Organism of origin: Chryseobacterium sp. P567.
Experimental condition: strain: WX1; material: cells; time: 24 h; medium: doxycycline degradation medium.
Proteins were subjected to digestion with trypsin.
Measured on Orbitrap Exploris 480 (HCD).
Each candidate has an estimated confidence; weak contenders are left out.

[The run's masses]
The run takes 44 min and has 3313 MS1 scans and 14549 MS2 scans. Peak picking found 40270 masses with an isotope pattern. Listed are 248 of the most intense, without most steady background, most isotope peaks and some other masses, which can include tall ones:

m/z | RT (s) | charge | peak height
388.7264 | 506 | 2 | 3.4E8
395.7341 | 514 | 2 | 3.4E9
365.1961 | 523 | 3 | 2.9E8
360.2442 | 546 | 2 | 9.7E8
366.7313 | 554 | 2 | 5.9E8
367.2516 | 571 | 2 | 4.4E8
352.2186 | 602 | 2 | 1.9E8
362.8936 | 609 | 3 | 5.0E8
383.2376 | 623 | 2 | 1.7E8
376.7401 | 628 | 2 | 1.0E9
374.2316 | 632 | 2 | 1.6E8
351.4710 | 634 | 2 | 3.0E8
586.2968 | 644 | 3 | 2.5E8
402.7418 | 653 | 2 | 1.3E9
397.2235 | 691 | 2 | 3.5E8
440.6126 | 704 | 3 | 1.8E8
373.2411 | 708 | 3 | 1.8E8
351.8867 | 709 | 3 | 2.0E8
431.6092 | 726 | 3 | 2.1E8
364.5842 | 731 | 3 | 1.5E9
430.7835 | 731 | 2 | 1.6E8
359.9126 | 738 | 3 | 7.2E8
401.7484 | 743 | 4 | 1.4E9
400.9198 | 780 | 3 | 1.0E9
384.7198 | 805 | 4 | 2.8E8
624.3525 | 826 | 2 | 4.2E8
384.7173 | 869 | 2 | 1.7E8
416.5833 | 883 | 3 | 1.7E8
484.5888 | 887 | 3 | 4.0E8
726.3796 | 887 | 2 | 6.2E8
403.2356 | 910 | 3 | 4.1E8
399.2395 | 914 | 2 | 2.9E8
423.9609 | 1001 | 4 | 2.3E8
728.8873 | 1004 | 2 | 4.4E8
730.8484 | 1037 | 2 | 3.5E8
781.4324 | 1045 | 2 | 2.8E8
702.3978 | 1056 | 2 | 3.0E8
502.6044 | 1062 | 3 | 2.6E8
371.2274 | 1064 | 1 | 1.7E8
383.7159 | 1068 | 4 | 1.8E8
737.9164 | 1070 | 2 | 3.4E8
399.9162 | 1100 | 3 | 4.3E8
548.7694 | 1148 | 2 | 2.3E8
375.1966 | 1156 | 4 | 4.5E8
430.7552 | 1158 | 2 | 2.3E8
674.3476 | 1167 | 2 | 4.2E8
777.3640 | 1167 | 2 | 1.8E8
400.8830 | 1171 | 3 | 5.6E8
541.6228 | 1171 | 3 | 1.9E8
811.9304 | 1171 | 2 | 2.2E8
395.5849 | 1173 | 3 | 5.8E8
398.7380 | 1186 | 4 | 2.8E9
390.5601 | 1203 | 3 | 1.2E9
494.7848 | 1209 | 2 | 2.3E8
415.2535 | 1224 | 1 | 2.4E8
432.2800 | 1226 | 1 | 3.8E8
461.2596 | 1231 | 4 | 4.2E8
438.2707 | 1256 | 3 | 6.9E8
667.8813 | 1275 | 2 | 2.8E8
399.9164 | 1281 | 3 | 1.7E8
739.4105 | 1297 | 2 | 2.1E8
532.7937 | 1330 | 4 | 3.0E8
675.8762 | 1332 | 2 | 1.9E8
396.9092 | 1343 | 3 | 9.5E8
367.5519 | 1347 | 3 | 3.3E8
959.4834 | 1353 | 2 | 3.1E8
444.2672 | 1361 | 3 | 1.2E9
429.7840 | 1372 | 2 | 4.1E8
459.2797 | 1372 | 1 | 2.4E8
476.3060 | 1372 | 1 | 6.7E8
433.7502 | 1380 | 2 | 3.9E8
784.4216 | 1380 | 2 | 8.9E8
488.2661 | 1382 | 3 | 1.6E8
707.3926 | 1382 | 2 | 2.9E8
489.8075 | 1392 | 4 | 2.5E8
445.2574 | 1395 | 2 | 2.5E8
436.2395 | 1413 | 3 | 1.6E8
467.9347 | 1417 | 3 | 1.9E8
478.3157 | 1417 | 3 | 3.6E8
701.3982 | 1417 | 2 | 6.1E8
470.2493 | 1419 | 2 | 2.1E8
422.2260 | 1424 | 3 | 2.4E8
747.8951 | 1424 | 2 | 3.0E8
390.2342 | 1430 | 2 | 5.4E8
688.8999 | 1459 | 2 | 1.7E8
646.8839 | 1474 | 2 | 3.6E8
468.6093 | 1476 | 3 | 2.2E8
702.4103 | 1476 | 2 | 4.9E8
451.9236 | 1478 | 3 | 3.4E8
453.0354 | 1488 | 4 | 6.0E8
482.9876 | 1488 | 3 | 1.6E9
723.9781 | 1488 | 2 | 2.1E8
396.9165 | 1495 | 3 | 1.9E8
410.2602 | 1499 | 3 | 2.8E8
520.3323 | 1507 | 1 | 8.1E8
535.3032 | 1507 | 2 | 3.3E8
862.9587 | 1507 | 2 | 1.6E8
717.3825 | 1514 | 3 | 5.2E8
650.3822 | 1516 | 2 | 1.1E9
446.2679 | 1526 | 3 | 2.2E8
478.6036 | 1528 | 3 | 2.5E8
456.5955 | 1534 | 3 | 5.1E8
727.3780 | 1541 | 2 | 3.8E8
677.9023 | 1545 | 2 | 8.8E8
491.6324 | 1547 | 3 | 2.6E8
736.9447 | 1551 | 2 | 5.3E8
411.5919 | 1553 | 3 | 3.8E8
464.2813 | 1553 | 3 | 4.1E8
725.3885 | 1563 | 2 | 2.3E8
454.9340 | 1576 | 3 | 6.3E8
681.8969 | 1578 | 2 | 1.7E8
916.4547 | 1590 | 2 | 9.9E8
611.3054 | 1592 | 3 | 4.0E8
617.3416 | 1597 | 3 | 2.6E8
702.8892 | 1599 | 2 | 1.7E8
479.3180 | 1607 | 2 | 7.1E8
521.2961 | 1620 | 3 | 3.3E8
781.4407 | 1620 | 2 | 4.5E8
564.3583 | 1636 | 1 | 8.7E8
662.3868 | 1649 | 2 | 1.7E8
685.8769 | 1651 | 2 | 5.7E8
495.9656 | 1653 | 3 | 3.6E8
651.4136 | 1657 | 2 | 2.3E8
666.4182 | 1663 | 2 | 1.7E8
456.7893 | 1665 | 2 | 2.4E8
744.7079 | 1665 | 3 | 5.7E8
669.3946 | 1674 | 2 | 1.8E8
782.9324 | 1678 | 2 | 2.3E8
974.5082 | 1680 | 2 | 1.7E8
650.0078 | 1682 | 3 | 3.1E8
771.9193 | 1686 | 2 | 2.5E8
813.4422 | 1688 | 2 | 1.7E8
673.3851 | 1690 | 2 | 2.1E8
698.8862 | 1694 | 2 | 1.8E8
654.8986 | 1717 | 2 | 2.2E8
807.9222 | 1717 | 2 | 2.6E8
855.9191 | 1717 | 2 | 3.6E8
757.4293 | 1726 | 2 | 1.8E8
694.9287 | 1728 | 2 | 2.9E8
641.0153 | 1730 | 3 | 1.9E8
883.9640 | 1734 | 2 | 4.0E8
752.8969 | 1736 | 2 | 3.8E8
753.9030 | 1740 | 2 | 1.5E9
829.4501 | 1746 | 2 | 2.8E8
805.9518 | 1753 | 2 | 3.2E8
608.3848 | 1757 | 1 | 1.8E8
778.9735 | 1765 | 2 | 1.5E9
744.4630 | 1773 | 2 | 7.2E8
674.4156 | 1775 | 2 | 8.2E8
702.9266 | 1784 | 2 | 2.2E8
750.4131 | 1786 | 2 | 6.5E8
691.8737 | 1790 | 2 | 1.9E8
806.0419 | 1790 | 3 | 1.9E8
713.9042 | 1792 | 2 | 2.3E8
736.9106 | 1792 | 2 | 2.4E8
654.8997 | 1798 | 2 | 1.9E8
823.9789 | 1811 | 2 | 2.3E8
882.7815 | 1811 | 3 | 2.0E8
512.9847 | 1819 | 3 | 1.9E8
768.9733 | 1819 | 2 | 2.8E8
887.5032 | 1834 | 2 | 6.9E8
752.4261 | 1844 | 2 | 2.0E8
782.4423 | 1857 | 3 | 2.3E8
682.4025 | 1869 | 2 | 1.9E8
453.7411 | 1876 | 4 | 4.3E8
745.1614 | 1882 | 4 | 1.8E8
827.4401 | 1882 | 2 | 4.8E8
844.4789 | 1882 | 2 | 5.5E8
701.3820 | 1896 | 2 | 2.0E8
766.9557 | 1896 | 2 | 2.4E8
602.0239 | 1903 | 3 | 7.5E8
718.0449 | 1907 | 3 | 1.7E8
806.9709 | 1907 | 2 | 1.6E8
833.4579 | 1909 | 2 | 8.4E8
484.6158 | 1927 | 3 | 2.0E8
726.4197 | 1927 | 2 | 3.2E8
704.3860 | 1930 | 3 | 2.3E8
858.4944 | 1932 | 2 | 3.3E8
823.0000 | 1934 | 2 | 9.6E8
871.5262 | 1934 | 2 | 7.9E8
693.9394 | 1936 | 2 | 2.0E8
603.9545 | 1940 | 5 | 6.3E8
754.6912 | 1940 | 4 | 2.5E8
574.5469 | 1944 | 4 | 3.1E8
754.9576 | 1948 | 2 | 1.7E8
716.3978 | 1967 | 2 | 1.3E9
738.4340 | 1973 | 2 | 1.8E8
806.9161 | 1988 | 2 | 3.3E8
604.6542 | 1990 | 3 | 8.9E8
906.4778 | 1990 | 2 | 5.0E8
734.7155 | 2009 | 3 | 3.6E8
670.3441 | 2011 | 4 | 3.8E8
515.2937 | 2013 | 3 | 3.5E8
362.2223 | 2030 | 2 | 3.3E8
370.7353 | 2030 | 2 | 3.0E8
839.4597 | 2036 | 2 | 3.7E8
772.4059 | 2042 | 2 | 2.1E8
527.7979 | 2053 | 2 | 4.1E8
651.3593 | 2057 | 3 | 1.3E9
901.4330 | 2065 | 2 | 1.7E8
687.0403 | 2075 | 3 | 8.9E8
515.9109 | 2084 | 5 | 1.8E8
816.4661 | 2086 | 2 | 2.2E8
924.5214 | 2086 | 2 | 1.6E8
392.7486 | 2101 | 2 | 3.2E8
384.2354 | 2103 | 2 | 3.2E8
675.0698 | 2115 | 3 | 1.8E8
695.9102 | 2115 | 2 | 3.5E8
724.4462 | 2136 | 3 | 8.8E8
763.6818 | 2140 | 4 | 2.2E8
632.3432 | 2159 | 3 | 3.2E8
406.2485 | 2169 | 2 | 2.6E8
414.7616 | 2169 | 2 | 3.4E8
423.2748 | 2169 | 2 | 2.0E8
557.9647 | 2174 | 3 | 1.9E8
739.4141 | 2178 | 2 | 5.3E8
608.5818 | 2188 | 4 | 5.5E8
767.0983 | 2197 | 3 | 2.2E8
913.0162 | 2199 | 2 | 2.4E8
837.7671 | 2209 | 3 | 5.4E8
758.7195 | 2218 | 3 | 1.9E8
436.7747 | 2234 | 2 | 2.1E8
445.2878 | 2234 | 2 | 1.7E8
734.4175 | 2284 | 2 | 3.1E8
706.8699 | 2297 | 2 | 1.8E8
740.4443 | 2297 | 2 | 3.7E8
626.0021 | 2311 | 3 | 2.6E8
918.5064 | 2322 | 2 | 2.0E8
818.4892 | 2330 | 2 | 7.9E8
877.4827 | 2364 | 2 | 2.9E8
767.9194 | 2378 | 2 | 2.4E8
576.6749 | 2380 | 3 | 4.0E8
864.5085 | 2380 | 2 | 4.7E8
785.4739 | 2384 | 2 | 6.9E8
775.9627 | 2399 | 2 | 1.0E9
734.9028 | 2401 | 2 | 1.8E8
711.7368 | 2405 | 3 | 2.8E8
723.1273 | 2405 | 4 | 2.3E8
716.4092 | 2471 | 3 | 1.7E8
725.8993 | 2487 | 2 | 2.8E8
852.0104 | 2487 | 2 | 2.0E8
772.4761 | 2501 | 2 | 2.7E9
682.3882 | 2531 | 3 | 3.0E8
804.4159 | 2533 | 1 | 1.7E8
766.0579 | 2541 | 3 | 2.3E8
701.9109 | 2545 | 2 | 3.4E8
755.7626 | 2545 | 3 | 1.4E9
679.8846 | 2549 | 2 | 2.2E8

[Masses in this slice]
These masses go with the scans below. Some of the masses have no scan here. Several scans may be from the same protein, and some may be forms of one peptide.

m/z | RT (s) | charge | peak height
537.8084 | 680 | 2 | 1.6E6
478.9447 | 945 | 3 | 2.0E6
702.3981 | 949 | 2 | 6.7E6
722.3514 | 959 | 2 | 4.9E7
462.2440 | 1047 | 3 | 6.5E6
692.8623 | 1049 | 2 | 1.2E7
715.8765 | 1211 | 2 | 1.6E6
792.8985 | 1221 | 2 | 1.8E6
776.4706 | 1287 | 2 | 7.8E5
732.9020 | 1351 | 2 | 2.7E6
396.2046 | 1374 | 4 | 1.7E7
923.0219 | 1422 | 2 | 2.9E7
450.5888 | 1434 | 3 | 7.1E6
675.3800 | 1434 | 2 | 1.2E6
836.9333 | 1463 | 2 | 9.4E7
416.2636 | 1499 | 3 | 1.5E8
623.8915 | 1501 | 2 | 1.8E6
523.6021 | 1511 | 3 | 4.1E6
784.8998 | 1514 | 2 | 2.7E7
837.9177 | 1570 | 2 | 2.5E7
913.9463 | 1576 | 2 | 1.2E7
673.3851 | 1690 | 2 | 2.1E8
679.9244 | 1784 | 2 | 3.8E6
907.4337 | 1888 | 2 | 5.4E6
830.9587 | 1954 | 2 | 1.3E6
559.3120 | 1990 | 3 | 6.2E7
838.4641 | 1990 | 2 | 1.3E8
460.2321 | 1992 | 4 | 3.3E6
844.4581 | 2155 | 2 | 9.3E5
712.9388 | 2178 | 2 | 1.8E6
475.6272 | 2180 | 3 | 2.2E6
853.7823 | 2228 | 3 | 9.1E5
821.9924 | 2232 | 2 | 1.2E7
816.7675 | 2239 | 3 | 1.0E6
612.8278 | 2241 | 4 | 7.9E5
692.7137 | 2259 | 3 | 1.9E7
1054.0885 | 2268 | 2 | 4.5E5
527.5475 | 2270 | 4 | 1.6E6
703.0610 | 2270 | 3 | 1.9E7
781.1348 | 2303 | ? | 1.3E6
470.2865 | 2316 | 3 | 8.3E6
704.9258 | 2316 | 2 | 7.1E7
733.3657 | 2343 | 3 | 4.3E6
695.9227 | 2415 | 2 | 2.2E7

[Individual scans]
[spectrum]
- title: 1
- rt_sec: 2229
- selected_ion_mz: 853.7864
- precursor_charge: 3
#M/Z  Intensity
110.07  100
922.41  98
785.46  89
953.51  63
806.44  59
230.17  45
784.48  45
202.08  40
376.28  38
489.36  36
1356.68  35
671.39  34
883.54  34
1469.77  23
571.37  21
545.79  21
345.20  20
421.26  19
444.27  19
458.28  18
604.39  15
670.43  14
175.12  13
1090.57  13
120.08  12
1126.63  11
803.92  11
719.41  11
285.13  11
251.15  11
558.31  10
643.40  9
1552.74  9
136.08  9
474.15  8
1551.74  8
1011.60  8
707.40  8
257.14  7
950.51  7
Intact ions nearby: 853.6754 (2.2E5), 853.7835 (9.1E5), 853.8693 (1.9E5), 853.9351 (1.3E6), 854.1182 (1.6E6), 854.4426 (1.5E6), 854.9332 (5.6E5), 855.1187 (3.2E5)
Interpretation: [+229.1629]-VDGGILVQDN[+0.9840]DLHFSDDIK[+229.1629] [95%]
Assigned peaks:
110.07  immonium H
120.08  immonium F
230.17  whole tag
251.15  int LH
257.14  int HF-CO
285.13  int HF
376.28  y1
444.27  b2
474.15  int QDN[+0.9840]D
489.36  y2
545.79  y7++
558.31  b4
604.39  y3
643.40  a5
671.39  b5
719.41  y4
784.48  b6
803.92  b13++
806.44  y5
883.54  b7
953.51  y6
1011.60  b8
1090.57  y7
1126.63  b9
1356.68  b11
1469.77  b12

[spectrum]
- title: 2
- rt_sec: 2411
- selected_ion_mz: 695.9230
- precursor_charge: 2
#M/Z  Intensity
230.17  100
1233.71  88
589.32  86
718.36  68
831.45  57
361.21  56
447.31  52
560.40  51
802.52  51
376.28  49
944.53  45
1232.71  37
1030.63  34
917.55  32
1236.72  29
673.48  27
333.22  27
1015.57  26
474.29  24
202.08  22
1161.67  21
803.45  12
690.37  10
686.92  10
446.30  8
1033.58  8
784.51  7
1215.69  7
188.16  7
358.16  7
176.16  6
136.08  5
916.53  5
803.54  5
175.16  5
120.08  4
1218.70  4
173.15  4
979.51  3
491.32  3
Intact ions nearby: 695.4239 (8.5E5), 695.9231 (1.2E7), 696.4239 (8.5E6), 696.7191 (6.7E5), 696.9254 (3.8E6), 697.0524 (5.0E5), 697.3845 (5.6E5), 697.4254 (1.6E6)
Interpretation: [+229.1629]-MIPTERGK[+229.1629] with an M+1 precursor [30%] or another sequence or form [70%]
Assigned peaks:
230.17  whole tag
333.22  a1
361.21  b1
376.28  y1
446.30  a2
474.29  b2
686.92  p-NH3++
916.53  y6

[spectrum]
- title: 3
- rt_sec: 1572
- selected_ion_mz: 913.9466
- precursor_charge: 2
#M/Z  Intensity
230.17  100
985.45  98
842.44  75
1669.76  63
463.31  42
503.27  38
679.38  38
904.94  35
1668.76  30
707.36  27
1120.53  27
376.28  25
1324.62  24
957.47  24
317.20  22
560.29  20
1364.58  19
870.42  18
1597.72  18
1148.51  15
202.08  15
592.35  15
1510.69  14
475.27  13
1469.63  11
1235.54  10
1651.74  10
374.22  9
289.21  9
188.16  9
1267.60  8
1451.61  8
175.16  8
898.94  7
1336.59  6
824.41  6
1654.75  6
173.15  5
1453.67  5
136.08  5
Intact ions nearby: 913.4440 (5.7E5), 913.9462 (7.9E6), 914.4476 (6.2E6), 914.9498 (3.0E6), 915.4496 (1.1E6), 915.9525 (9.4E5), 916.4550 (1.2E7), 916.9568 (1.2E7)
Interpretation: [+229.1629]-SGEGFYDYSESK[+229.1629] [99%]
Assigned peaks:
136.08  immonium Y
230.17  whole tag
289.21  a1
317.20  b1
374.22  b2
376.28  y1
463.31  y2
475.27  a3
503.27  b3
560.29  b4
592.35  y3
679.38  y4
707.36  b5
842.44  y5
870.42  b6
904.94  p-H2O++
957.47  y6
985.45  b7
1120.53  y7
1148.51  b8
1235.54  b9
1267.60  y8
1324.62  y9
1336.59  a10
1364.58  b10
1451.61  b11
1453.67  y10
1510.69  y11

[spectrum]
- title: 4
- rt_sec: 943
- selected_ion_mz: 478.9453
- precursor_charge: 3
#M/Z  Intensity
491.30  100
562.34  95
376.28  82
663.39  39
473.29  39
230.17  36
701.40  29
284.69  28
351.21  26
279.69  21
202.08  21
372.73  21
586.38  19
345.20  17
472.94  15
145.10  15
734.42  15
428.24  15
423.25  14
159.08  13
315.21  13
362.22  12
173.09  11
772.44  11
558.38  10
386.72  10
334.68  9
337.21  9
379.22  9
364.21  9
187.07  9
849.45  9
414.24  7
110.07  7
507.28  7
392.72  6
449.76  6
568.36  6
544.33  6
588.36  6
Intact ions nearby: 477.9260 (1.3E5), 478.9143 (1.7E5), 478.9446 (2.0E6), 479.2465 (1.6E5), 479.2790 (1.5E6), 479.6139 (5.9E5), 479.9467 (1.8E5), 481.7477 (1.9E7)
Interpretation: DK[+229.1629]IDATADK[+229.1629] [99%]
Assigned peaks:
145.10  int AT-CO
159.08  int DA-CO
173.09  int AT
187.07  int DA
230.17  whole tag
284.69  b3-H2O++
351.21  b4++
376.28  y1
386.72  b5++
428.24  b6-H2O++
472.94  p-H2O+++
473.29  b2
491.30  y2
544.33  y3-H2O
558.38  a3
562.34  y3
568.36  b3-H2O
586.38  b3
663.39  y4
701.40  b4
734.42  y5
772.44  b5
849.45  y6

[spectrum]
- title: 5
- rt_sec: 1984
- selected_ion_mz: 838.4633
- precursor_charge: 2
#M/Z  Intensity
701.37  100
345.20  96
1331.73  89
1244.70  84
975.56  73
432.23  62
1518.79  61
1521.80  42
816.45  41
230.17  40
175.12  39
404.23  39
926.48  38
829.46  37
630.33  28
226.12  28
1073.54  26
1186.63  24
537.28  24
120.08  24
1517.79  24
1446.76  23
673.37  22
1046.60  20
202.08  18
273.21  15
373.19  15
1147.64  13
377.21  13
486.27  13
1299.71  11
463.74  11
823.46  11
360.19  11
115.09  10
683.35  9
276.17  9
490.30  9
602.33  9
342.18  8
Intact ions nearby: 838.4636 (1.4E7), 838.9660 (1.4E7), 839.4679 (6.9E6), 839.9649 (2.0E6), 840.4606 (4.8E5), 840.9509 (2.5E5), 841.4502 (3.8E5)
Interpretation: [+229.1629]-DSPTAPQFLITTR [99%]
Assigned peaks:
120.08  immonium F
175.12  y1
226.12  int PQ
230.17  whole tag
276.17  y2
345.20  b1
360.19  y3-NH3
373.19  int PQF
377.21  y3
404.23  a2
432.23  b2
486.27  int PQFL
490.30  y4
602.33  a4
630.33  b4
673.37  a5
683.35  b5-H2O
701.37  b5
829.46  p-H2O++
926.48  b7
975.56  y8
1046.60  y9
1073.54  b8
1147.64  y10
1186.63  b9
1244.70  y11
1299.71  b10
1331.73  y12

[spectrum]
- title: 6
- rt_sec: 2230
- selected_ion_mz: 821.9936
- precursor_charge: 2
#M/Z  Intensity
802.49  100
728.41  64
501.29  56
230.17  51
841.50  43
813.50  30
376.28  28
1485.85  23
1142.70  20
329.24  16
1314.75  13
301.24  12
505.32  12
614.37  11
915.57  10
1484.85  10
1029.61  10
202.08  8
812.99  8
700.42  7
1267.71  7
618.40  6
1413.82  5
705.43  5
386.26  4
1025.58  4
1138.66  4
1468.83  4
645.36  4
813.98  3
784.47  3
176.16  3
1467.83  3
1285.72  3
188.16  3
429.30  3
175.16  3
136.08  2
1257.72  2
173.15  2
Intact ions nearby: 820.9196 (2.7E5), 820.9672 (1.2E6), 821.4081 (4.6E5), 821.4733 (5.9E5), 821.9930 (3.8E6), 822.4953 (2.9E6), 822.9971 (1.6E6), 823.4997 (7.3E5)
Interpretation: [+229.1629]-VGDLNIP[+15.9949]ALEK[+229.1629] [45%] or another sequence or form [55%]
Assigned peaks:
230.17  whole tag
301.24  a1
329.24  b1
376.28  y1
386.26  b2
501.29  b3
505.32  y2
614.37  b4
618.40  y3
700.42  a5
728.41  b5
784.47  y5-H2O
802.49  y5
812.99  p-H2O++
841.50  b6
915.57  y6
1025.58  b8
1029.61  y7
1138.66  b9
1142.70  y8
1257.72  y9
1267.71  b10
1314.75  y10

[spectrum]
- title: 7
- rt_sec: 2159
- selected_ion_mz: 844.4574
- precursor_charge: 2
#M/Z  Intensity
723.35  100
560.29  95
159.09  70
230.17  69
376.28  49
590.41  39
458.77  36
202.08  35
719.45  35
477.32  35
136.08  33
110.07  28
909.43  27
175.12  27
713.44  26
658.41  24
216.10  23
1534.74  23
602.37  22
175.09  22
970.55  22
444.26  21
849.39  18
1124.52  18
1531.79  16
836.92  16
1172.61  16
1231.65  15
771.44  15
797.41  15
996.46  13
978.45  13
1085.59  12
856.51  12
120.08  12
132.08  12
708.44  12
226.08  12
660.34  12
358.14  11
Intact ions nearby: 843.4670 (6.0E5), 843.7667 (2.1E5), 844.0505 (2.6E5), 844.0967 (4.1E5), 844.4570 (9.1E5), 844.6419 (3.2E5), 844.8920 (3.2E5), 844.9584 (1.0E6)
Interpretation: [+229.1629]-VN[+0.9840]LVDVSQEALDR [40%] or another sequence or form [60%]
Assigned peaks:
175.12  y1
230.17  whole tag
444.26  b2
771.44  b5
1085.59  b8

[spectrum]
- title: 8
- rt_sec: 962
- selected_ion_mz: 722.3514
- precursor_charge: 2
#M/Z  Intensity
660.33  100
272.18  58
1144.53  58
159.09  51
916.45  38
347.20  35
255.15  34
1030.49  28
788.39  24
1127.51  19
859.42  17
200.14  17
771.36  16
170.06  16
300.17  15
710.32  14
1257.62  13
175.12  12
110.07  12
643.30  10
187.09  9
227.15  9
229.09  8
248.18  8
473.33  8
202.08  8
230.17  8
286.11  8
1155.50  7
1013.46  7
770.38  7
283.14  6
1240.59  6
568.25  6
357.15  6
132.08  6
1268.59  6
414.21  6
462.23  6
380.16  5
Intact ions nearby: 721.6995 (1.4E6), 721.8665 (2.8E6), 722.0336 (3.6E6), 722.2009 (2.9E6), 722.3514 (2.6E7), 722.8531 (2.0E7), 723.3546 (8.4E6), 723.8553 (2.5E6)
Interpretation: WLNNGAQPTDTAR [99%]
Assigned peaks:
159.09  immonium W
175.12  y1
229.09  int NN
272.18  a2
286.11  int NNG
300.17  b2
347.20  y3
357.15  int NNGA
414.21  b3
462.23  y4
568.25  b5-NH3
643.30  y6-NH3
660.33  y6
770.38  y7-H2O
771.36  y7-NH3
788.39  y7
859.42  y8
916.45  y9
1013.46  y10-NH3
1030.49  y10
1127.51  y11-NH3
1144.53  y11
1240.59  y12-NH3
1257.62  y12

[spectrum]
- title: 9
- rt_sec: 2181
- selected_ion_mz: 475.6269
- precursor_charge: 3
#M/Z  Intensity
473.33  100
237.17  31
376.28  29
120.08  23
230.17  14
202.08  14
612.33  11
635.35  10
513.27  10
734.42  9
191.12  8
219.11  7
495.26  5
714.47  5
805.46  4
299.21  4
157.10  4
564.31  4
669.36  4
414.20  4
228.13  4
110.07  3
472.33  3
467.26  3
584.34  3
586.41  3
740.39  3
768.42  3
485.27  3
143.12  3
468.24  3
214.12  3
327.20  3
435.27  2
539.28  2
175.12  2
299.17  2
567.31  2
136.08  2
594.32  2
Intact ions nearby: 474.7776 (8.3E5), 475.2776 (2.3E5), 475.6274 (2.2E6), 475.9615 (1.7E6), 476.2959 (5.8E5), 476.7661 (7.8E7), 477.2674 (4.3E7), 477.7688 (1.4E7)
Interpretation: VGGLADVVGALPK[+229.1629] [99%]
Assigned peaks:
157.10  b2
214.12  b3
228.13  int GGL
230.17  whole tag
237.17  y2++
299.17  int GGLA
299.21  a4
327.20  b4
376.28  y1
473.33  y2
485.27  a6
495.26  b6-H2O
513.27  b6
584.34  a7
586.41  y3
594.32  b7-H2O
612.33  b7
714.47  y5
768.42  b9

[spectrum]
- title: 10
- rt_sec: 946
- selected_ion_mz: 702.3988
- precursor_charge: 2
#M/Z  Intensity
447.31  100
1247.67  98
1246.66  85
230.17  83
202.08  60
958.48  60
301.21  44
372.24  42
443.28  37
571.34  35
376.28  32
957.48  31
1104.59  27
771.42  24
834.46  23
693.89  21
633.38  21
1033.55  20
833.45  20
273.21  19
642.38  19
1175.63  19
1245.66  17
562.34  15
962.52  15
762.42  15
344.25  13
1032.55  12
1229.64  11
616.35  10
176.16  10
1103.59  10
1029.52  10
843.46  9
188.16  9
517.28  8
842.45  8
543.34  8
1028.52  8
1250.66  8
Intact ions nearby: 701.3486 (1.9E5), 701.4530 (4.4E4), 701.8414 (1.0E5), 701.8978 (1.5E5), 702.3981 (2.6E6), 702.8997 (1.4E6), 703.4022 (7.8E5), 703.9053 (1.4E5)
Interpretation: [+229.1629]-AAAQAEADAK[+229.1629] [99%]
Assigned peaks:
230.17  whole tag
273.21  a1
301.21  b1
344.25  a2
372.24  b2
376.28  y1
443.28  b3
447.31  y2
543.34  a4
562.34  y3
571.34  b4
616.35  y4-NH3
633.38  y4
642.38  b5
762.42  y5
771.42  b6
833.45  y6
842.45  b7
957.48  b8
1028.52  b9
1029.52  b9 13C
1032.55  y8
1103.59  y9

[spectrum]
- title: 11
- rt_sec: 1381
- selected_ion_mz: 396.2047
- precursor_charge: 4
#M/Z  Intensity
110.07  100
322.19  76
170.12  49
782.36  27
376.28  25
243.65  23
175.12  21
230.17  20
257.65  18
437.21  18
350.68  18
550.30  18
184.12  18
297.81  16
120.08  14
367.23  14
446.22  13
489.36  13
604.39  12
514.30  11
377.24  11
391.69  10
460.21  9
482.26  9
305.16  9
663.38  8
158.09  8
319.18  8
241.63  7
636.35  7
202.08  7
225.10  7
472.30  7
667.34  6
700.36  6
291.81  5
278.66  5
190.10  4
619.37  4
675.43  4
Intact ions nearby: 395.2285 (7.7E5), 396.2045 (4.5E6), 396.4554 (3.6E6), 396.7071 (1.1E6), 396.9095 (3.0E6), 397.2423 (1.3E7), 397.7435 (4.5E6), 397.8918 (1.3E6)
Interpretation: [+229.1629]-HN[+0.9840]GQDHLLN[+0.9840]FR [99%]
Assigned peaks:
110.07  immonium H
120.08  immonium F
158.09  y1-NH3
175.12  y1
184.12  b1++
230.17  whole tag
241.63  b2++
305.16  y2-NH3
322.19  y2
367.23  b1
391.69  b5++
437.21  y3
460.21  b6++
482.26  b2
550.30  y4
663.38  y5
667.34  b4
782.36  b5

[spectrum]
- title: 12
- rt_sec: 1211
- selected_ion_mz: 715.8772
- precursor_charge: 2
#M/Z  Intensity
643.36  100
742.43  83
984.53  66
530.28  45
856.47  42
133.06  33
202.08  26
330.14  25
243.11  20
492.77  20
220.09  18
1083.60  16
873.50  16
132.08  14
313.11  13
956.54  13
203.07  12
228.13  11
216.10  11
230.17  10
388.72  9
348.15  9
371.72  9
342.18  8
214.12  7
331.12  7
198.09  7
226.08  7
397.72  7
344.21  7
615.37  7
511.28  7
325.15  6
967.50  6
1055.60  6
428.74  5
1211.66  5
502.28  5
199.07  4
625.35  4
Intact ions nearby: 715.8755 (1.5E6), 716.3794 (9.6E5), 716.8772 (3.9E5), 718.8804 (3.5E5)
Interpretation: [+229.1629]-NGELVNQVQSN [99%]
Assigned peaks:
133.06  y1
198.09  int QS-H2O
203.07  y2-NH3
214.12  int VN
216.10  int QS
220.09  y2
228.13  int QV
230.17  whole tag
243.11  int NQ
330.14  y3-H2O
331.12  y3-NH3
342.18  int VNQ
344.21  b1
348.15  y3
502.28  a3
530.28  b3
615.37  a4
625.35  b4-H2O
643.36  b4
742.43  b5
856.47  b6
956.54  a7
967.50  b7-NH3
984.53  b7
1055.60  a8
1083.60  b8
1211.66  b9

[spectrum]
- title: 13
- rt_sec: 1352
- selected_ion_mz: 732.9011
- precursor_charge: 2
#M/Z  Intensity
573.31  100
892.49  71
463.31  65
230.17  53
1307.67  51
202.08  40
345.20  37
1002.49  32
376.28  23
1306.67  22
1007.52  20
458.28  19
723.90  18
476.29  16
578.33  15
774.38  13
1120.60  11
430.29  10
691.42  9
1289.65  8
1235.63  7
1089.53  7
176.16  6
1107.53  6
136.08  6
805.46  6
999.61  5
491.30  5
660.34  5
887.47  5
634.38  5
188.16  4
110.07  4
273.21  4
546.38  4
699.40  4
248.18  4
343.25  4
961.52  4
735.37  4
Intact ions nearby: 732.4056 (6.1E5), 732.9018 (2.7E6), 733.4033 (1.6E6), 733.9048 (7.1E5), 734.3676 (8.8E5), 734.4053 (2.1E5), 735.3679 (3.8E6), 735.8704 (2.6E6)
Interpretation: [+229.1629]-DLN[+0.9840]SNIDSK[+229.1629] [99%]
Assigned peaks:
230.17  whole tag
345.20  b1
376.28  y1
430.29  a2
458.28  b2
463.31  y2
573.31  b3
578.33  y3
660.34  b4
691.42  y4
723.90  p-H2O++
774.38  b5
805.46  y5
887.47  b6
892.49  y6
1002.49  b7
1007.52  y7
1089.53  b8
1120.60  y8

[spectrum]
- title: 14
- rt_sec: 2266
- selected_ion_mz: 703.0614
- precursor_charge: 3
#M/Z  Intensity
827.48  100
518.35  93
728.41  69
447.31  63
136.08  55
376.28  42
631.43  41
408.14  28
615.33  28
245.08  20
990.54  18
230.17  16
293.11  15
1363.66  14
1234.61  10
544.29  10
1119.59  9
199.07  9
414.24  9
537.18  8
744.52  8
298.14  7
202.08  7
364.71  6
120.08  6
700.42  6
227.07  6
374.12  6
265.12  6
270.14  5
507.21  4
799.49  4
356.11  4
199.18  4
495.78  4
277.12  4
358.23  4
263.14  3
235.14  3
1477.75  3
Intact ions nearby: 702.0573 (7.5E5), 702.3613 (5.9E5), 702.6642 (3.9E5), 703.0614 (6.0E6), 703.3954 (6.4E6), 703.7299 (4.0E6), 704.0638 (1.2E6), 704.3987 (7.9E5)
Interpretation: [+229.1629]-QGEALVYEDELIAAK[+229.1629] [99%]
Assigned peaks:
136.08  immonium Y
227.07  int ED-H2O
230.17  whole tag
235.14  int VY-CO
245.08  int ED
263.14  int VY
265.12  int YE-CO
293.11  int YE
356.11  int EDE-H2O
358.23  b1
374.12  int EDE
376.28  y1
408.14  int YED
447.31  y2
507.21  int VYED
518.35  y3
537.18  int YEDE
544.29  b3
615.33  b4
631.43  y4
700.42  a5
728.41  b5
744.52  y5
799.49  a6
827.48  b6
990.54  b7
1119.59  b8
1234.61  b9
1363.66  b10

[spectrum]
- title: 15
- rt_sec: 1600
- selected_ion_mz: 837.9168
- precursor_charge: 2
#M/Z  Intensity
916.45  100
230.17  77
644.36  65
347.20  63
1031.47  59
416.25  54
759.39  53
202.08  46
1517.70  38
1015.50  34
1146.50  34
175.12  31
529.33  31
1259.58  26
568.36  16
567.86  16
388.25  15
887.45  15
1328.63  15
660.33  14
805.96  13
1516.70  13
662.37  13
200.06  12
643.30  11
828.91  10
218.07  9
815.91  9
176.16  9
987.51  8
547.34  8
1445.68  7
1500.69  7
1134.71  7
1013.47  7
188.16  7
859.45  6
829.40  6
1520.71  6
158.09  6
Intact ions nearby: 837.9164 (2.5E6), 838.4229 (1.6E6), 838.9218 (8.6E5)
Compared with scan 8, this peptide measures about 231.13 Da heavier. Shared peaks include scan 8's y1, y3, y6 and y9.
Interpretation: [+229.1629]-WLN[+0.9840]N[+0.9840]GAQPTDTAR [99%]
Assigned peaks:
158.09  y1-NH3
175.12  y1
230.17  whole tag
347.20  y3
388.25  a1
416.25  b1
529.33  b2
643.30  y6-NH3
644.36  b3
660.33  y6
759.39  b4
828.91  p-H2O++
829.40  p-NH3++
859.45  a6
887.45  b6
916.45  y9
987.51  a7
1013.47  y10-H2O
1015.50  b7
1031.47  y10
1146.50  y11
1259.58  y12
1328.63  b10

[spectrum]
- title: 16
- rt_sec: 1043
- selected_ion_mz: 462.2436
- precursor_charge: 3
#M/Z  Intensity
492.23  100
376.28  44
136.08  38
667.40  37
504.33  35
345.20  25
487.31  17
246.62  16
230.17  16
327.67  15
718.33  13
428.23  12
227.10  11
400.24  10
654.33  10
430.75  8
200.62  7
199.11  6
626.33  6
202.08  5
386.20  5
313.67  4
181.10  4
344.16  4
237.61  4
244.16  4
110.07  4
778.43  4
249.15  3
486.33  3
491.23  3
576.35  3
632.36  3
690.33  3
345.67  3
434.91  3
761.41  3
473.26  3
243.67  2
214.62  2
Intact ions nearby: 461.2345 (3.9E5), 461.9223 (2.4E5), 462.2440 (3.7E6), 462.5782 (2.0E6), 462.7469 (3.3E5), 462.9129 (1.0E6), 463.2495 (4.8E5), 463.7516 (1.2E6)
Interpretation: [+229.1629]-DM[+15.9949]PEYQK[+229.1629] [99%]
Assigned peaks:
136.08  immonium Y
199.11  int PE-CO
227.10  int PE
230.17  whole tag
244.16  y2-NH3++
345.20  b1
376.28  y1
428.23  b2-CH4SO
486.33  y2-H2O
487.31  y2-NH3
492.23  b2
504.33  y2
654.33  b4-CH4SO
667.40  y3
690.33  a4
718.33  b4
778.43  y4-H2O

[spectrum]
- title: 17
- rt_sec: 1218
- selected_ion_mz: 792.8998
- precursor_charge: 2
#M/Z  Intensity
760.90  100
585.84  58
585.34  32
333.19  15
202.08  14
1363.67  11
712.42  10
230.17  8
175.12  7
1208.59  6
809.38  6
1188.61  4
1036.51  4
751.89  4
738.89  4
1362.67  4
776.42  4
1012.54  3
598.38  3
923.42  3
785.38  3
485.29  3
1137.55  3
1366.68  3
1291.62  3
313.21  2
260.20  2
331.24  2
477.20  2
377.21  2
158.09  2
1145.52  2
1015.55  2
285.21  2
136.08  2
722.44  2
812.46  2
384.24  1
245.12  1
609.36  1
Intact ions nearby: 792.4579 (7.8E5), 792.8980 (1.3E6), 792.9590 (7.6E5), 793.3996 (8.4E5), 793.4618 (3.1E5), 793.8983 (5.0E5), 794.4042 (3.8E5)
Interpretation: [+229.1629]-M[+15.9949]ATLNPTYDASR [99%]
Assigned peaks:
136.08  immonium Y
158.09  y1-NH3
175.12  y1
230.17  whole tag
245.12  y2-NH3
333.19  y3
377.21  b1
384.24  b2-CH4SO
485.29  b3-CH4SO
598.38  b4-CH4SO
712.42  b5-CH4SO
760.90  p-CH4SO++
776.42  b5
809.38  y7
923.42  y8
1036.51  y9
1137.55  y10
1188.61  b9-CH4SO
1208.59  y11

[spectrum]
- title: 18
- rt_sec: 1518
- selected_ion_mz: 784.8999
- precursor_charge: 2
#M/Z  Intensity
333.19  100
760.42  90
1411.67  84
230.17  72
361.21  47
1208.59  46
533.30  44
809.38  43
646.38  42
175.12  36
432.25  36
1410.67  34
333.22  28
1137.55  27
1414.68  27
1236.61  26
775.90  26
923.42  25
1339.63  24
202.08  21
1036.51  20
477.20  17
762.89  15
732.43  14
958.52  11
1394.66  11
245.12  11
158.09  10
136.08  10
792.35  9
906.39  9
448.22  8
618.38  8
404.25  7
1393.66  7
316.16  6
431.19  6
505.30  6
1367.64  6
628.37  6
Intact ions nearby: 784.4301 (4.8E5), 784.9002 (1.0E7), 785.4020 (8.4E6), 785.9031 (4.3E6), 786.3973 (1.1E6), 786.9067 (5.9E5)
Against scan 17, the neutral mass is about 16.00 Da lighter. Recurring here: that scan's y1, y3, y7, y8, y9, y10 and y11. Shifted by that mass: scan 17's b1 to 361.21, b5 to 760.42.
Interpretation: [+229.1629]-MATLNPTYDASR [99%]
Assigned peaks:
136.08  immonium Y
158.09  y1-NH3
175.12  y1
230.17  whole tag
245.12  y2-NH3
316.16  y3-NH3
333.19  y3
333.22  a1
361.21  b1
404.25  a2
431.19  y4-NH3
432.25  b2
448.22  y4
477.20  int PTYD
505.30  a3
533.30  b3
618.38  a4
628.37  b4-H2O
646.38  b4
732.43  a5
760.42  b5
775.90  p-H2O++
792.35  y7-NH3
809.38  y7
906.39  y8-NH3
923.42  y8
958.52  b7
1036.51  y9
1137.55  y10
1208.59  y11
1236.61  b9

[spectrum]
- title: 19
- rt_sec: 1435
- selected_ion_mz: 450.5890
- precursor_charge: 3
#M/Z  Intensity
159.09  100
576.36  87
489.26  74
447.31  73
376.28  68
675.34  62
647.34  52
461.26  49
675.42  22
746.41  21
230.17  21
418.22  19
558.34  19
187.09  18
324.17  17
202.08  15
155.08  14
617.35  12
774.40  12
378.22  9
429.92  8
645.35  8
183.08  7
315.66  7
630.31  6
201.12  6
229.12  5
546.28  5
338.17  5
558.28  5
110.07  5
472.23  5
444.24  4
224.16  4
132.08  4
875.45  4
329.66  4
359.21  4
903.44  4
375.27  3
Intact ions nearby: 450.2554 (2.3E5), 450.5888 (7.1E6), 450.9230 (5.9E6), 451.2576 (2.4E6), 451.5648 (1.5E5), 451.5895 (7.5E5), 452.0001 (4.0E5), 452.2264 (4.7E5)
Interpretation: RFNAWVEAK[+229.1629] [99%]
Assigned peaks:
159.09  immonium W
201.12  int VE-CO
224.16  y2++
229.12  int VE
230.17  whole tag
329.66  b5-NH3++
338.17  b5++
376.28  y1
418.22  b3
447.31  y2
461.26  a4
472.23  b4-NH3
489.26  b4
558.34  y3-H2O
576.36  y3
647.34  a5
675.34  b5
675.42  y4
746.41  a6
774.40  b6
875.45  a7
903.44  b7

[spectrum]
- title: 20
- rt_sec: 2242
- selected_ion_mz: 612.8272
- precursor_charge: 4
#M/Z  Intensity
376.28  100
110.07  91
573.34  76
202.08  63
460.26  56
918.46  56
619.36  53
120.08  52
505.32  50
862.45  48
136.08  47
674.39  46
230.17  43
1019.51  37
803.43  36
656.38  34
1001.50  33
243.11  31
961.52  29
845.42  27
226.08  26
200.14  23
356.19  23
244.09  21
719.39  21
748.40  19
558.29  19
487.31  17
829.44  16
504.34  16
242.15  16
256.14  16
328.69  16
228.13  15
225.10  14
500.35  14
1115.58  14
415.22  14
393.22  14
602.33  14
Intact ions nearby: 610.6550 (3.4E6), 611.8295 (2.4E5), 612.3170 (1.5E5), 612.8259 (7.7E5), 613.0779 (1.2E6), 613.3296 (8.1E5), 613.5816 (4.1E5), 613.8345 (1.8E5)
Interpretation: [+229.1629]-TELTEDTLQNIVNENEK[+229.1629] [99%]
Assigned peaks:
200.14  int NI-CO
226.08  int NE-H2O
228.13  int NI
230.17  whole tag
242.15  int LQ
243.11  int QN
244.09  int NE
356.19  int LQN
376.28  y1
460.26  b2
487.31  y2-H2O
505.32  y2
573.34  b3
602.33  y3-NH3
619.36  y3
656.38  b4-H2O
674.39  b4
748.40  y4
803.43  b5
845.42  y5-NH3
862.45  y5
918.46  b6
961.52  y6
1001.50  b7-H2O
1019.51  b7

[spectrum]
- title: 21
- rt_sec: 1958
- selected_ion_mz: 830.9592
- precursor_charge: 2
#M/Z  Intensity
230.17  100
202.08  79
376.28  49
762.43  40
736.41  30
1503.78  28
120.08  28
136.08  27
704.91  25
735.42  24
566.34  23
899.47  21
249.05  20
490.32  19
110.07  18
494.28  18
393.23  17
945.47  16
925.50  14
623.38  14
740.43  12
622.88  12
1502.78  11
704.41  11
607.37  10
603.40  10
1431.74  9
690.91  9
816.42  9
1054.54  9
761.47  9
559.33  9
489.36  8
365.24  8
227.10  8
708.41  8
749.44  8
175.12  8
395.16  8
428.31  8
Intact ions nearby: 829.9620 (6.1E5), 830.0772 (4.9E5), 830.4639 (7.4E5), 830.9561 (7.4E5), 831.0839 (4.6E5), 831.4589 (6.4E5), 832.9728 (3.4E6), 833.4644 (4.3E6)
Interpretation: [+229.1629]-YTIEYPMSAK[+229.1629] [75%] or another sequence or form [25%]
Assigned peaks:
136.08  immonium Y
230.17  whole tag
365.24  a1
376.28  y1
393.23  b1
494.28  b2
607.37  b3
736.41  b4
762.43  y5
899.47  b5
925.50  y6
1054.54  y7

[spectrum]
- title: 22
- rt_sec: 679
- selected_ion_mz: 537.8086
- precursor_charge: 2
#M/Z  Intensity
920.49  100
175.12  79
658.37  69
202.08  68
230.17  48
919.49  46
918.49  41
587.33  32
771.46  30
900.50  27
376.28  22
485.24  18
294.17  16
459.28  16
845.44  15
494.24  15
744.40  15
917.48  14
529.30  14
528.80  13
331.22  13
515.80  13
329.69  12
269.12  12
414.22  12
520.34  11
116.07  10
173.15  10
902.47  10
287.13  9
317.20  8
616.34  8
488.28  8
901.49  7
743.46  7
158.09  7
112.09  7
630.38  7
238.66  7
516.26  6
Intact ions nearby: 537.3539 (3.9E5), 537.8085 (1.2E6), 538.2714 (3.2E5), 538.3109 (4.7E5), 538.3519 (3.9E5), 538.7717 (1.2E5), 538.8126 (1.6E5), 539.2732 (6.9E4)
Interpretation: [+229.1629]-TQQAIER [99%]
Assigned peaks:
112.09  immonium R-NH3
158.09  y1-NH3
175.12  y1
230.17  whole tag
287.13  y2-NH3
331.22  b1
459.28  b2
488.28  y4
528.80  p-H2O++
529.30  p-NH3++
587.33  b3
616.34  y5
630.38  a4
658.37  b4
743.46  a5
744.40  y6
771.46  b5
900.50  b6

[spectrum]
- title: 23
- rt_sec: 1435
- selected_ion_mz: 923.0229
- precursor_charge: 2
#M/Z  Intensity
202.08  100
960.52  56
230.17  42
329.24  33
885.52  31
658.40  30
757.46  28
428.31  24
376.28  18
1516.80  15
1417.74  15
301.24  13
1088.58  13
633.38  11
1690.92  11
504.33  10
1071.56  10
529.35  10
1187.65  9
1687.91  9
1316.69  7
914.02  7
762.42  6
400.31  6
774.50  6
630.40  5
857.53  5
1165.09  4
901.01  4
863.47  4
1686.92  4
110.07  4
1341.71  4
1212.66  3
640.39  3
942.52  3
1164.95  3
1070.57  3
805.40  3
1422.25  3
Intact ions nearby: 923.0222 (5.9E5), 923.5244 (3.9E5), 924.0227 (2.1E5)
Interpretation: [+229.1629]-VVTEVQPTEEQK[+229.1629] [99%]
Assigned peaks:
230.17  whole tag
301.24  a1
329.24  b1
376.28  y1
400.31  a2
428.31  b2
504.33  y2
529.35  b3
630.40  a4
633.38  y3
640.39  b4-H2O
658.40  b4
757.46  b5
762.42  y4
857.53  a6
863.47  y5
885.52  b6
914.02  p-H2O++
942.52  y6-H2O
960.52  y6
1070.57  y7-H2O
1071.56  y7-NH3
1088.58  y7
1187.65  y8
1212.66  b9
1316.69  y9
1341.71  b10
1417.74  y10
1516.80  y11

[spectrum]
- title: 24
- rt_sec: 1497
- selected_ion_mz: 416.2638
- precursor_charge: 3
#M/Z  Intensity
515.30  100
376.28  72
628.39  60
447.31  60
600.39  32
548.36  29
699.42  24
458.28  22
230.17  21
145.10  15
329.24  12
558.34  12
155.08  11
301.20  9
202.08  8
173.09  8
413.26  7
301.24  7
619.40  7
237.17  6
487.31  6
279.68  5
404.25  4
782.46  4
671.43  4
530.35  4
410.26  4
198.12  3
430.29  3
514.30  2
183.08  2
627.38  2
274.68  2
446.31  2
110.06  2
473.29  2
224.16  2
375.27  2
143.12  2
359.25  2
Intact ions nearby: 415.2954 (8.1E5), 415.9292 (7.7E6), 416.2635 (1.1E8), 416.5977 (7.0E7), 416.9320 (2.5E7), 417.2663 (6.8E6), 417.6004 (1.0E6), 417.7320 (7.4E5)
Interpretation: [+229.1629]-VEGLATAK[+229.1629] [99%]
Assigned peaks:
145.10  int AT-CO
155.08  int AT-H2O
173.09  int AT
224.16  y2++
230.17  whole tag
274.68  y3++
301.20  y4-H2O++
301.24  a1
329.24  b1
359.25  y1-NH3
376.28  y1
410.26  p-H2O+++
430.29  a2
447.31  y2
458.28  b2
487.31  a3
515.30  b3
530.35  y3-H2O
548.36  y3
600.39  a4
619.40  y4
628.39  b4
671.43  a5
699.42  b5
782.46  b6-H2O

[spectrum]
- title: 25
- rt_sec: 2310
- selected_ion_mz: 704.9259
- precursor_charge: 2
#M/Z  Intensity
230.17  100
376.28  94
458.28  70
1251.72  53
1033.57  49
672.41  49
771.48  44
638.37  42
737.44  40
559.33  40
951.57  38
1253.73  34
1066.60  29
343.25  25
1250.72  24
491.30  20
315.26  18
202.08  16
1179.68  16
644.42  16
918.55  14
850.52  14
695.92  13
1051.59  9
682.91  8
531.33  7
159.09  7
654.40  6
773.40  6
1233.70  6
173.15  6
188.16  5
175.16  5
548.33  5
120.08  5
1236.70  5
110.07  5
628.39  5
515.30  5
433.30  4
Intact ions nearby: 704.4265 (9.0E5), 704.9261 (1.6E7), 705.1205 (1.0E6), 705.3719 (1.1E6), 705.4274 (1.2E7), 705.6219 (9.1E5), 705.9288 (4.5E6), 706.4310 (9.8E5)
Interpretation: [+229.1629]-LDTIVFDK[+229.1629] [99%]
Assigned peaks:
120.08  immonium F
230.17  whole tag
315.26  a1
343.25  b1
376.28  y1
458.28  b2
491.30  y2
531.33  a3
559.33  b3
638.37  y3
644.42  a4
654.40  b4-H2O
672.41  b4
695.92  p-H2O++
737.44  y4
771.48  b5
850.52  y5
918.55  b6
951.57  y6
1033.57  b7
1066.60  y7

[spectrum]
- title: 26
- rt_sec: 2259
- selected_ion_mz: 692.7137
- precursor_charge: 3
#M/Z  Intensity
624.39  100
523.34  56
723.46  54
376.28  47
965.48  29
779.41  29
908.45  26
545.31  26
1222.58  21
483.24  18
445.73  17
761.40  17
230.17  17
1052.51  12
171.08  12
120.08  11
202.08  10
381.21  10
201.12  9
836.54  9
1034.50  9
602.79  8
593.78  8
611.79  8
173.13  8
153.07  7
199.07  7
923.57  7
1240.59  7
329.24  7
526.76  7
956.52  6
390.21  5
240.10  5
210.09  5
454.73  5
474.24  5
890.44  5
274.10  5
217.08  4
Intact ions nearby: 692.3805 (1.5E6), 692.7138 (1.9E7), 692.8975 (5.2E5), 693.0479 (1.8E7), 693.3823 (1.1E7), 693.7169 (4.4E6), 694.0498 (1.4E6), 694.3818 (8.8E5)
Interpretation: [+229.1629]-VTDFSEGSTSLVTFK[+229.1629] [99%]
Assigned peaks:
120.08  immonium F
173.13  int SL-CO
199.07  int TD-H2O
201.12  int SL
217.08  int TD
230.17  whole tag
274.10  int SEG
329.24  b1
376.28  y1
523.34  y2
545.31  b3
624.39  y3
723.46  y4
761.40  b5-H2O
779.41  b5
836.54  y5
890.44  b6-H2O
908.45  b6
923.57  y6
965.48  b7
1034.50  b8-H2O
1052.51  b8
1222.58  b10-H2O
1240.59  b10

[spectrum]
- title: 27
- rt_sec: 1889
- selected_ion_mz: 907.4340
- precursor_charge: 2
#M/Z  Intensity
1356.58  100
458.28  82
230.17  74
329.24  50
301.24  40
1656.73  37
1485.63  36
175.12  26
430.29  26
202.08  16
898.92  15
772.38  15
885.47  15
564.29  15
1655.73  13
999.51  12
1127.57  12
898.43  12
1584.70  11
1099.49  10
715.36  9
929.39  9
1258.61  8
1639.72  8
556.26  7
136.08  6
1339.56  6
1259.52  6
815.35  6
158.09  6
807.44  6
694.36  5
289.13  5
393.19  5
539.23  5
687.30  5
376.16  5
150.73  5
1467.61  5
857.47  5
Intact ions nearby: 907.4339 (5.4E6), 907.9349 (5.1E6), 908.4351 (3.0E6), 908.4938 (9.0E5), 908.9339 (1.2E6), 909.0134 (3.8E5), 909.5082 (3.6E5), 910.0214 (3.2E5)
Interpretation: [+229.1629]-VEPC[+57.0215]GLNQMYSMR [99%]
Assigned peaks:
136.08  immonium Y
158.09  y1-NH3
175.12  y1
230.17  whole tag
289.13  y2-NH3
301.24  a1
329.24  b1
376.16  y3-NH3
393.19  y3
430.29  a2
458.28  b2
539.23  y4-NH3
556.26  y4
687.30  y5
715.36  b4
772.38  b5
815.35  y6
857.47  a6
885.47  b6
898.43  p-H2O++
898.92  p-NH3++
929.39  y7
999.51  b7
1127.57  b8
1258.61  b9
1259.52  y10
1339.56  y11-NH3
1356.58  y11
1467.61  y12-H2O
1485.63  y12

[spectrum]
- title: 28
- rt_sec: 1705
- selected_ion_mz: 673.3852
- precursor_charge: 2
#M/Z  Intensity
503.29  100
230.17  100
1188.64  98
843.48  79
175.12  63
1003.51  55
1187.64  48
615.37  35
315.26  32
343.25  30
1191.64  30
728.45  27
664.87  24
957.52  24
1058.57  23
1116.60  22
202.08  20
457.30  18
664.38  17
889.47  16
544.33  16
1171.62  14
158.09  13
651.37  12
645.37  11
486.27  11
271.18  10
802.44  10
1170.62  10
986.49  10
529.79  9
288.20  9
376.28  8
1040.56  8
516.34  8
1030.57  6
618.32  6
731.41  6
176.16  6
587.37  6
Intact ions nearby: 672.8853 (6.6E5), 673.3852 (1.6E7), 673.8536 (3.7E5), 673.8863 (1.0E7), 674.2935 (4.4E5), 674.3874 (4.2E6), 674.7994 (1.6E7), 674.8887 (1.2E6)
Interpretation: [+229.1629]-INSALDNTLR [99%]
Assigned peaks:
158.09  y1-NH3
175.12  y1
230.17  whole tag
271.18  y2-NH3
288.20  y2
315.26  a1
343.25  b1
457.30  b2
486.27  y4-NH3
503.29  y4
516.34  a3
544.33  b3
587.37  a4
615.37  b4
618.32  y5
664.38  p-H2O++
664.87  p-NH3++
728.45  b5
731.41  y6
802.44  y7
843.48  b6
889.47  y8
957.52  b7
986.49  y9-NH3
1003.51  y9
1030.57  a8
1040.56  b8-H2O
1058.57  b8

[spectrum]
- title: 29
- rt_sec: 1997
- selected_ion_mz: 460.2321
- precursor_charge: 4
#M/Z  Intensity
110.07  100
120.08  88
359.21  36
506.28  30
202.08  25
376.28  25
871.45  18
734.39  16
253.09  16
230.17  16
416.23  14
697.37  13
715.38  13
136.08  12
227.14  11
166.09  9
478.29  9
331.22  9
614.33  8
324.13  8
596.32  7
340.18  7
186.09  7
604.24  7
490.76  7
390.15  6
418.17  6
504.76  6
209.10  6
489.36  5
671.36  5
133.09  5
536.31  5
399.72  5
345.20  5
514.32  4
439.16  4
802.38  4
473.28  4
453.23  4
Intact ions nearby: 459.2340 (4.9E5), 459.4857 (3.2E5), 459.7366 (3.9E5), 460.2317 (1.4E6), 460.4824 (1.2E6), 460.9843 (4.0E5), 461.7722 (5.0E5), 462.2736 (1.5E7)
Interpretation: [+229.1629]-EFIDHHLLDAHDF [99%]
Assigned peaks:
110.07  immonium H
120.08  immonium F
166.09  y1
209.10  int AH
230.17  whole tag
253.09  int DH
324.13  int DAH
331.22  a1
359.21  b1
390.15  int DHH
418.17  y3
439.16  int DAHD
478.29  a2
504.76  b6++
506.28  b2
604.24  y5
734.39  b4
871.45  b5

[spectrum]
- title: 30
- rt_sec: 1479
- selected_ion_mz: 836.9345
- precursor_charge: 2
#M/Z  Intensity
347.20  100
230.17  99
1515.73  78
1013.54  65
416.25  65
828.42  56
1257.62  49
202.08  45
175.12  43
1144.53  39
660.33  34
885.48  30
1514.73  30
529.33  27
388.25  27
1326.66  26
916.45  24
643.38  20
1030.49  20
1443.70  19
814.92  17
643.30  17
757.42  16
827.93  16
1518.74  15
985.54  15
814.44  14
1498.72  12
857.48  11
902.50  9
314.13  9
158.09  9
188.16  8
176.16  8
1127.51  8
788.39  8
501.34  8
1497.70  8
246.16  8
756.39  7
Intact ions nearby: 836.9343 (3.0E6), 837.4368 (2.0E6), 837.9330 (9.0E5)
Against scan 8, this peptide measures about 229.17 Da heavier. Recurring here: that scan's y1, y3, y6, y7, y9, y10, y11 and y12. Shifted by that mass: that scan's b2 to 529.33, b3 to 643.38.
Interpretation: [+229.1629]-WLNNGAQPTDTAR [99%]
Assigned peaks:
158.09  y1-NH3
175.12  y1
230.17  whole tag
246.16  y2
314.13  int PTD
347.20  y3
388.25  a1
416.25  b1
501.34  a2
529.33  b2
643.30  y6-NH3
643.38  b3
660.33  y6
757.42  b4
788.39  y7
814.44  b5
827.93  p-H2O++
828.42  p-NH3++
857.48  a6
885.48  b6
916.45  y9
985.54  a7
1013.54  b7
1030.49  y10
1127.51  y11-NH3
1144.53  y11
1257.62  y12
1326.66  b10

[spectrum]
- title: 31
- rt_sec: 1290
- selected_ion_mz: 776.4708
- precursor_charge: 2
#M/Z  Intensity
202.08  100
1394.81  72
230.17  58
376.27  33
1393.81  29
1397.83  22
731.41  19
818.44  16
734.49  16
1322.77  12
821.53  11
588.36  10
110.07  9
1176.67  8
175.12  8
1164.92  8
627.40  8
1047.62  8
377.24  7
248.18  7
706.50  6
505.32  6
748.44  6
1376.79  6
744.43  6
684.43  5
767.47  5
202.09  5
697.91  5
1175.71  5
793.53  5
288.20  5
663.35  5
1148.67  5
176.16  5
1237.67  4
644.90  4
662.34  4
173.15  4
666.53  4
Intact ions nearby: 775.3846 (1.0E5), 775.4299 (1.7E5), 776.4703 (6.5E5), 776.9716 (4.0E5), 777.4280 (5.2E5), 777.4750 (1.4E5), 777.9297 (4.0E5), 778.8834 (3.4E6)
Interpretation: [+229.1629]-FK[+229.1629]SPEEK[+229.1629] [60%] or another sequence or form [40%]
Assigned peaks:
230.17  whole tag
376.27  y1
377.24  b1
505.32  y2
588.36  y6++
706.50  a2
731.41  y4
734.49  b2
767.47  p-H2O++
793.53  a3
818.44  y5
821.53  b3
1047.62  b5
1148.67  a6
1175.71  y6
1176.67  b6

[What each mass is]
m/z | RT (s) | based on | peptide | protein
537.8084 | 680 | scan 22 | [+229.1629]-TQQAIER | purH
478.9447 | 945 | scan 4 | DK[+229.1629]IDATADK[+229.1629] | YtxH domain-containing protein (A0A411DSD3)
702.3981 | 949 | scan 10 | [+229.1629]-AAAQAEADAK[+229.1629] | rpsP
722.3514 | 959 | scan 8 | WLNNGAQPTDTAR | rpsP
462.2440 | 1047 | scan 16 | [+229.1629]-DM[+15.9949]PEYQK[+229.1629] | nuoB
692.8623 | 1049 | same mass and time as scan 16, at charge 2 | [+229.1629]-DM[+15.9949]PEYQK[+229.1629] | nuoB
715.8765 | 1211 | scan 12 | [+229.1629]-NGELVNQVQSN | Thioredoxin (A0A411DT56)
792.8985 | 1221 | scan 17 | [+229.1629]-M[+15.9949]ATLNPTYDASR | nuoB
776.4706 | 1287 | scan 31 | [+229.1629]-FK[+229.1629]SPEEK[+229.1629] (uncertain) | Glucose-1-phosphate thymidylyltransferase (A0A411DTS6), if the peptide is right
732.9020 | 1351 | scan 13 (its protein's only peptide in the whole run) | [+229.1629]-DLN[+0.9840]SNIDSK[+229.1629] | ABC transporter (A0A0N0ZW06) (rests on one peptide)
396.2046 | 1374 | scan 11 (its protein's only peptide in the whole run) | [+229.1629]-HN[+0.9840]GQDHLLN[+0.9840]FR | a variant or close relative of Antibiotic biosynthesis monooxygenase (A0A411DLS4) (rests on one peptide)
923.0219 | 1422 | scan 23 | [+229.1629]-VVTEVQPTEEQK[+229.1629] | purH
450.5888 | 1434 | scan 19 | RFNAWVEAK[+229.1629] | rpsP
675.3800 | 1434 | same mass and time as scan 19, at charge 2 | RFNAWVEAK[+229.1629] | rpsP
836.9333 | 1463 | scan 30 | [+229.1629]-WLNNGAQPTDTAR | rpsP
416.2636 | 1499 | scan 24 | [+229.1629]-VEGLATAK[+229.1629] | rpsP
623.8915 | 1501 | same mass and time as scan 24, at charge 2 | [+229.1629]-VEGLATAK[+229.1629] | rpsP
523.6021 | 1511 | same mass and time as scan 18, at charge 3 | [+229.1629]-MATLNPTYDASR | nuoB
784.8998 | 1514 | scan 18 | [+229.1629]-MATLNPTYDASR | nuoB
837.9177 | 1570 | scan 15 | [+229.1629]-WLN[+0.9840]N[+0.9840]GAQPTDTAR | rpsP
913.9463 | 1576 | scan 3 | [+229.1629]-SGEGFYDYSESK[+229.1629] | 3-hydroxybutyryl-CoA dehydrogenase (A0A411DMF8)
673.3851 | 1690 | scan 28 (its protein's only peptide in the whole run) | [+229.1629]-INSALDNTLR | porV (rests on one peptide)
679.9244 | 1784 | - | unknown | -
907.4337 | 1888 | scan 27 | [+229.1629]-VEPC[+57.0215]GLNQMYSMR | glgA
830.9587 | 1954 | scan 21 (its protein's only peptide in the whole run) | [+229.1629]-YTIEYPMSAK[+229.1629] (uncertain) | RagB/SusD family nutrient uptake outer membrane protein (A0A411DJF0), if the peptide is right (rests on one peptide)
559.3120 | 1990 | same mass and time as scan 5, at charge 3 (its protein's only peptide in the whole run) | [+229.1629]-DSPTAPQFLITTR | DUF1569 domain-containing protein (A0A411DII6) (rests on one peptide)
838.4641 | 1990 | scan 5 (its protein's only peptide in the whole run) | [+229.1629]-DSPTAPQFLITTR | DUF1569 domain-containing protein (A0A411DII6) (rests on one peptide)
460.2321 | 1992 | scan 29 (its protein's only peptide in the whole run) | [+229.1629]-EFIDHHLLDAHDF | atpB (rests on one peptide)
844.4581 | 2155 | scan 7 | [+229.1629]-VN[+0.9840]LVDVSQEALDR (only a guess) | 3-hydroxybutyryl-CoA dehydrogenase (A0A411DMF8), if the peptide is right
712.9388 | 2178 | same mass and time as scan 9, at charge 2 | VGGLADVVGALPK[+229.1629] | glgA
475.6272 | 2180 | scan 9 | VGGLADVVGALPK[+229.1629] | glgA
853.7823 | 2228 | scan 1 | [+229.1629]-VDGGILVQDN[+0.9840]DLHFSDDIK[+229.1629] | purH
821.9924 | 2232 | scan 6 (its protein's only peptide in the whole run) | [+229.1629]-VGDLNIP[+15.9949]ALEK[+229.1629] (only a guess) | FtsQ-type POTRA domain-containing protein (A0A411DSE9), if the peptide is right (rests on one peptide)
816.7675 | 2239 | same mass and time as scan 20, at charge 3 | [+229.1629]-TELTEDTLQNIVNENEK[+229.1629] | Thioredoxin (A0A411DT56)
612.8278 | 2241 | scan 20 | [+229.1629]-TELTEDTLQNIVNENEK[+229.1629] | Thioredoxin (A0A411DT56)
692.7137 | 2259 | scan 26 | [+229.1629]-VTDFSEGSTSLVTFK[+229.1629] | a variant or close relative of HAD family hydrolase (A0A411DP57)
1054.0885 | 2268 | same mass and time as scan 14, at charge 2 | [+229.1629]-QGEALVYEDELIAAK[+229.1629] | Glucose-1-phosphate thymidylyltransferase (A0A411DTS6)
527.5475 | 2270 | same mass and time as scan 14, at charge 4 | [+229.1629]-QGEALVYEDELIAAK[+229.1629] | Glucose-1-phosphate thymidylyltransferase (A0A411DTS6)
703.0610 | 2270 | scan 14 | [+229.1629]-QGEALVYEDELIAAK[+229.1629] | Glucose-1-phosphate thymidylyltransferase (A0A411DTS6)
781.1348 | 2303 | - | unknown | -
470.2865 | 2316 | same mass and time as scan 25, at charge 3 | [+229.1629]-LDTIVFDK[+229.1629] | HAD family hydrolase (A0A411DP57)
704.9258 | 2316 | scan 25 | [+229.1629]-LDTIVFDK[+229.1629] | HAD family hydrolase (A0A411DP57)
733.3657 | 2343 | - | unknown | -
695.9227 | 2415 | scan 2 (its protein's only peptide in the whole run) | [+229.1629]-MIPTERGK[+229.1629] with an M+1 precursor (only a guess) | LysR family transcriptional regulator (A0AAD0YZF8), if the peptide is right (rests on one peptide)

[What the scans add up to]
- Scans 1, 22 and 23: 3 peptides of Bifunctional purine biosynthesis protein PurH (purH, A0A411DM61, Chryseobacterium indologenes). These scans cover residues 362-392 and 432-438 of its 505 residues.
- Scans 8, 10, 15, 19, 24 and 30: 4 peptides of Small ribosomal subunit protein bS16 (rpsP, A0A411DJU2, Chryseobacterium indologenes). These scans cover residues 59-71, 102-110, 118-125 and 146-155 of its 188 residues.
- Scans 9 and 27: 2 peptides of Glycogen synthase (glgA, A0AAD0YUX1, Chryseobacterium indologenes). These scans cover residues 16-28 and 375-387 of its 468 residues.
- Scans 12 and 20: 2 peptides of Thioredoxin (EU348_21305, A0A411DT56, Chryseobacterium indologenes). These scans cover residues 3-19 and 79-89 of its 102 residues.
- Scans 16, 17 and 18: 2 peptides of NADH-quinone oxidoreductase subunit B (nuoB, A0A0N0ZV60, Chryseobacterium indologenes). These scans cover residues 55-66 and 171-177 of its 186 residues.
- Scans 25 and 26: 2 peptides of HAD family hydrolase (EU348_13235, A0A411DP57, Chryseobacterium indologenes) or of its close relatives.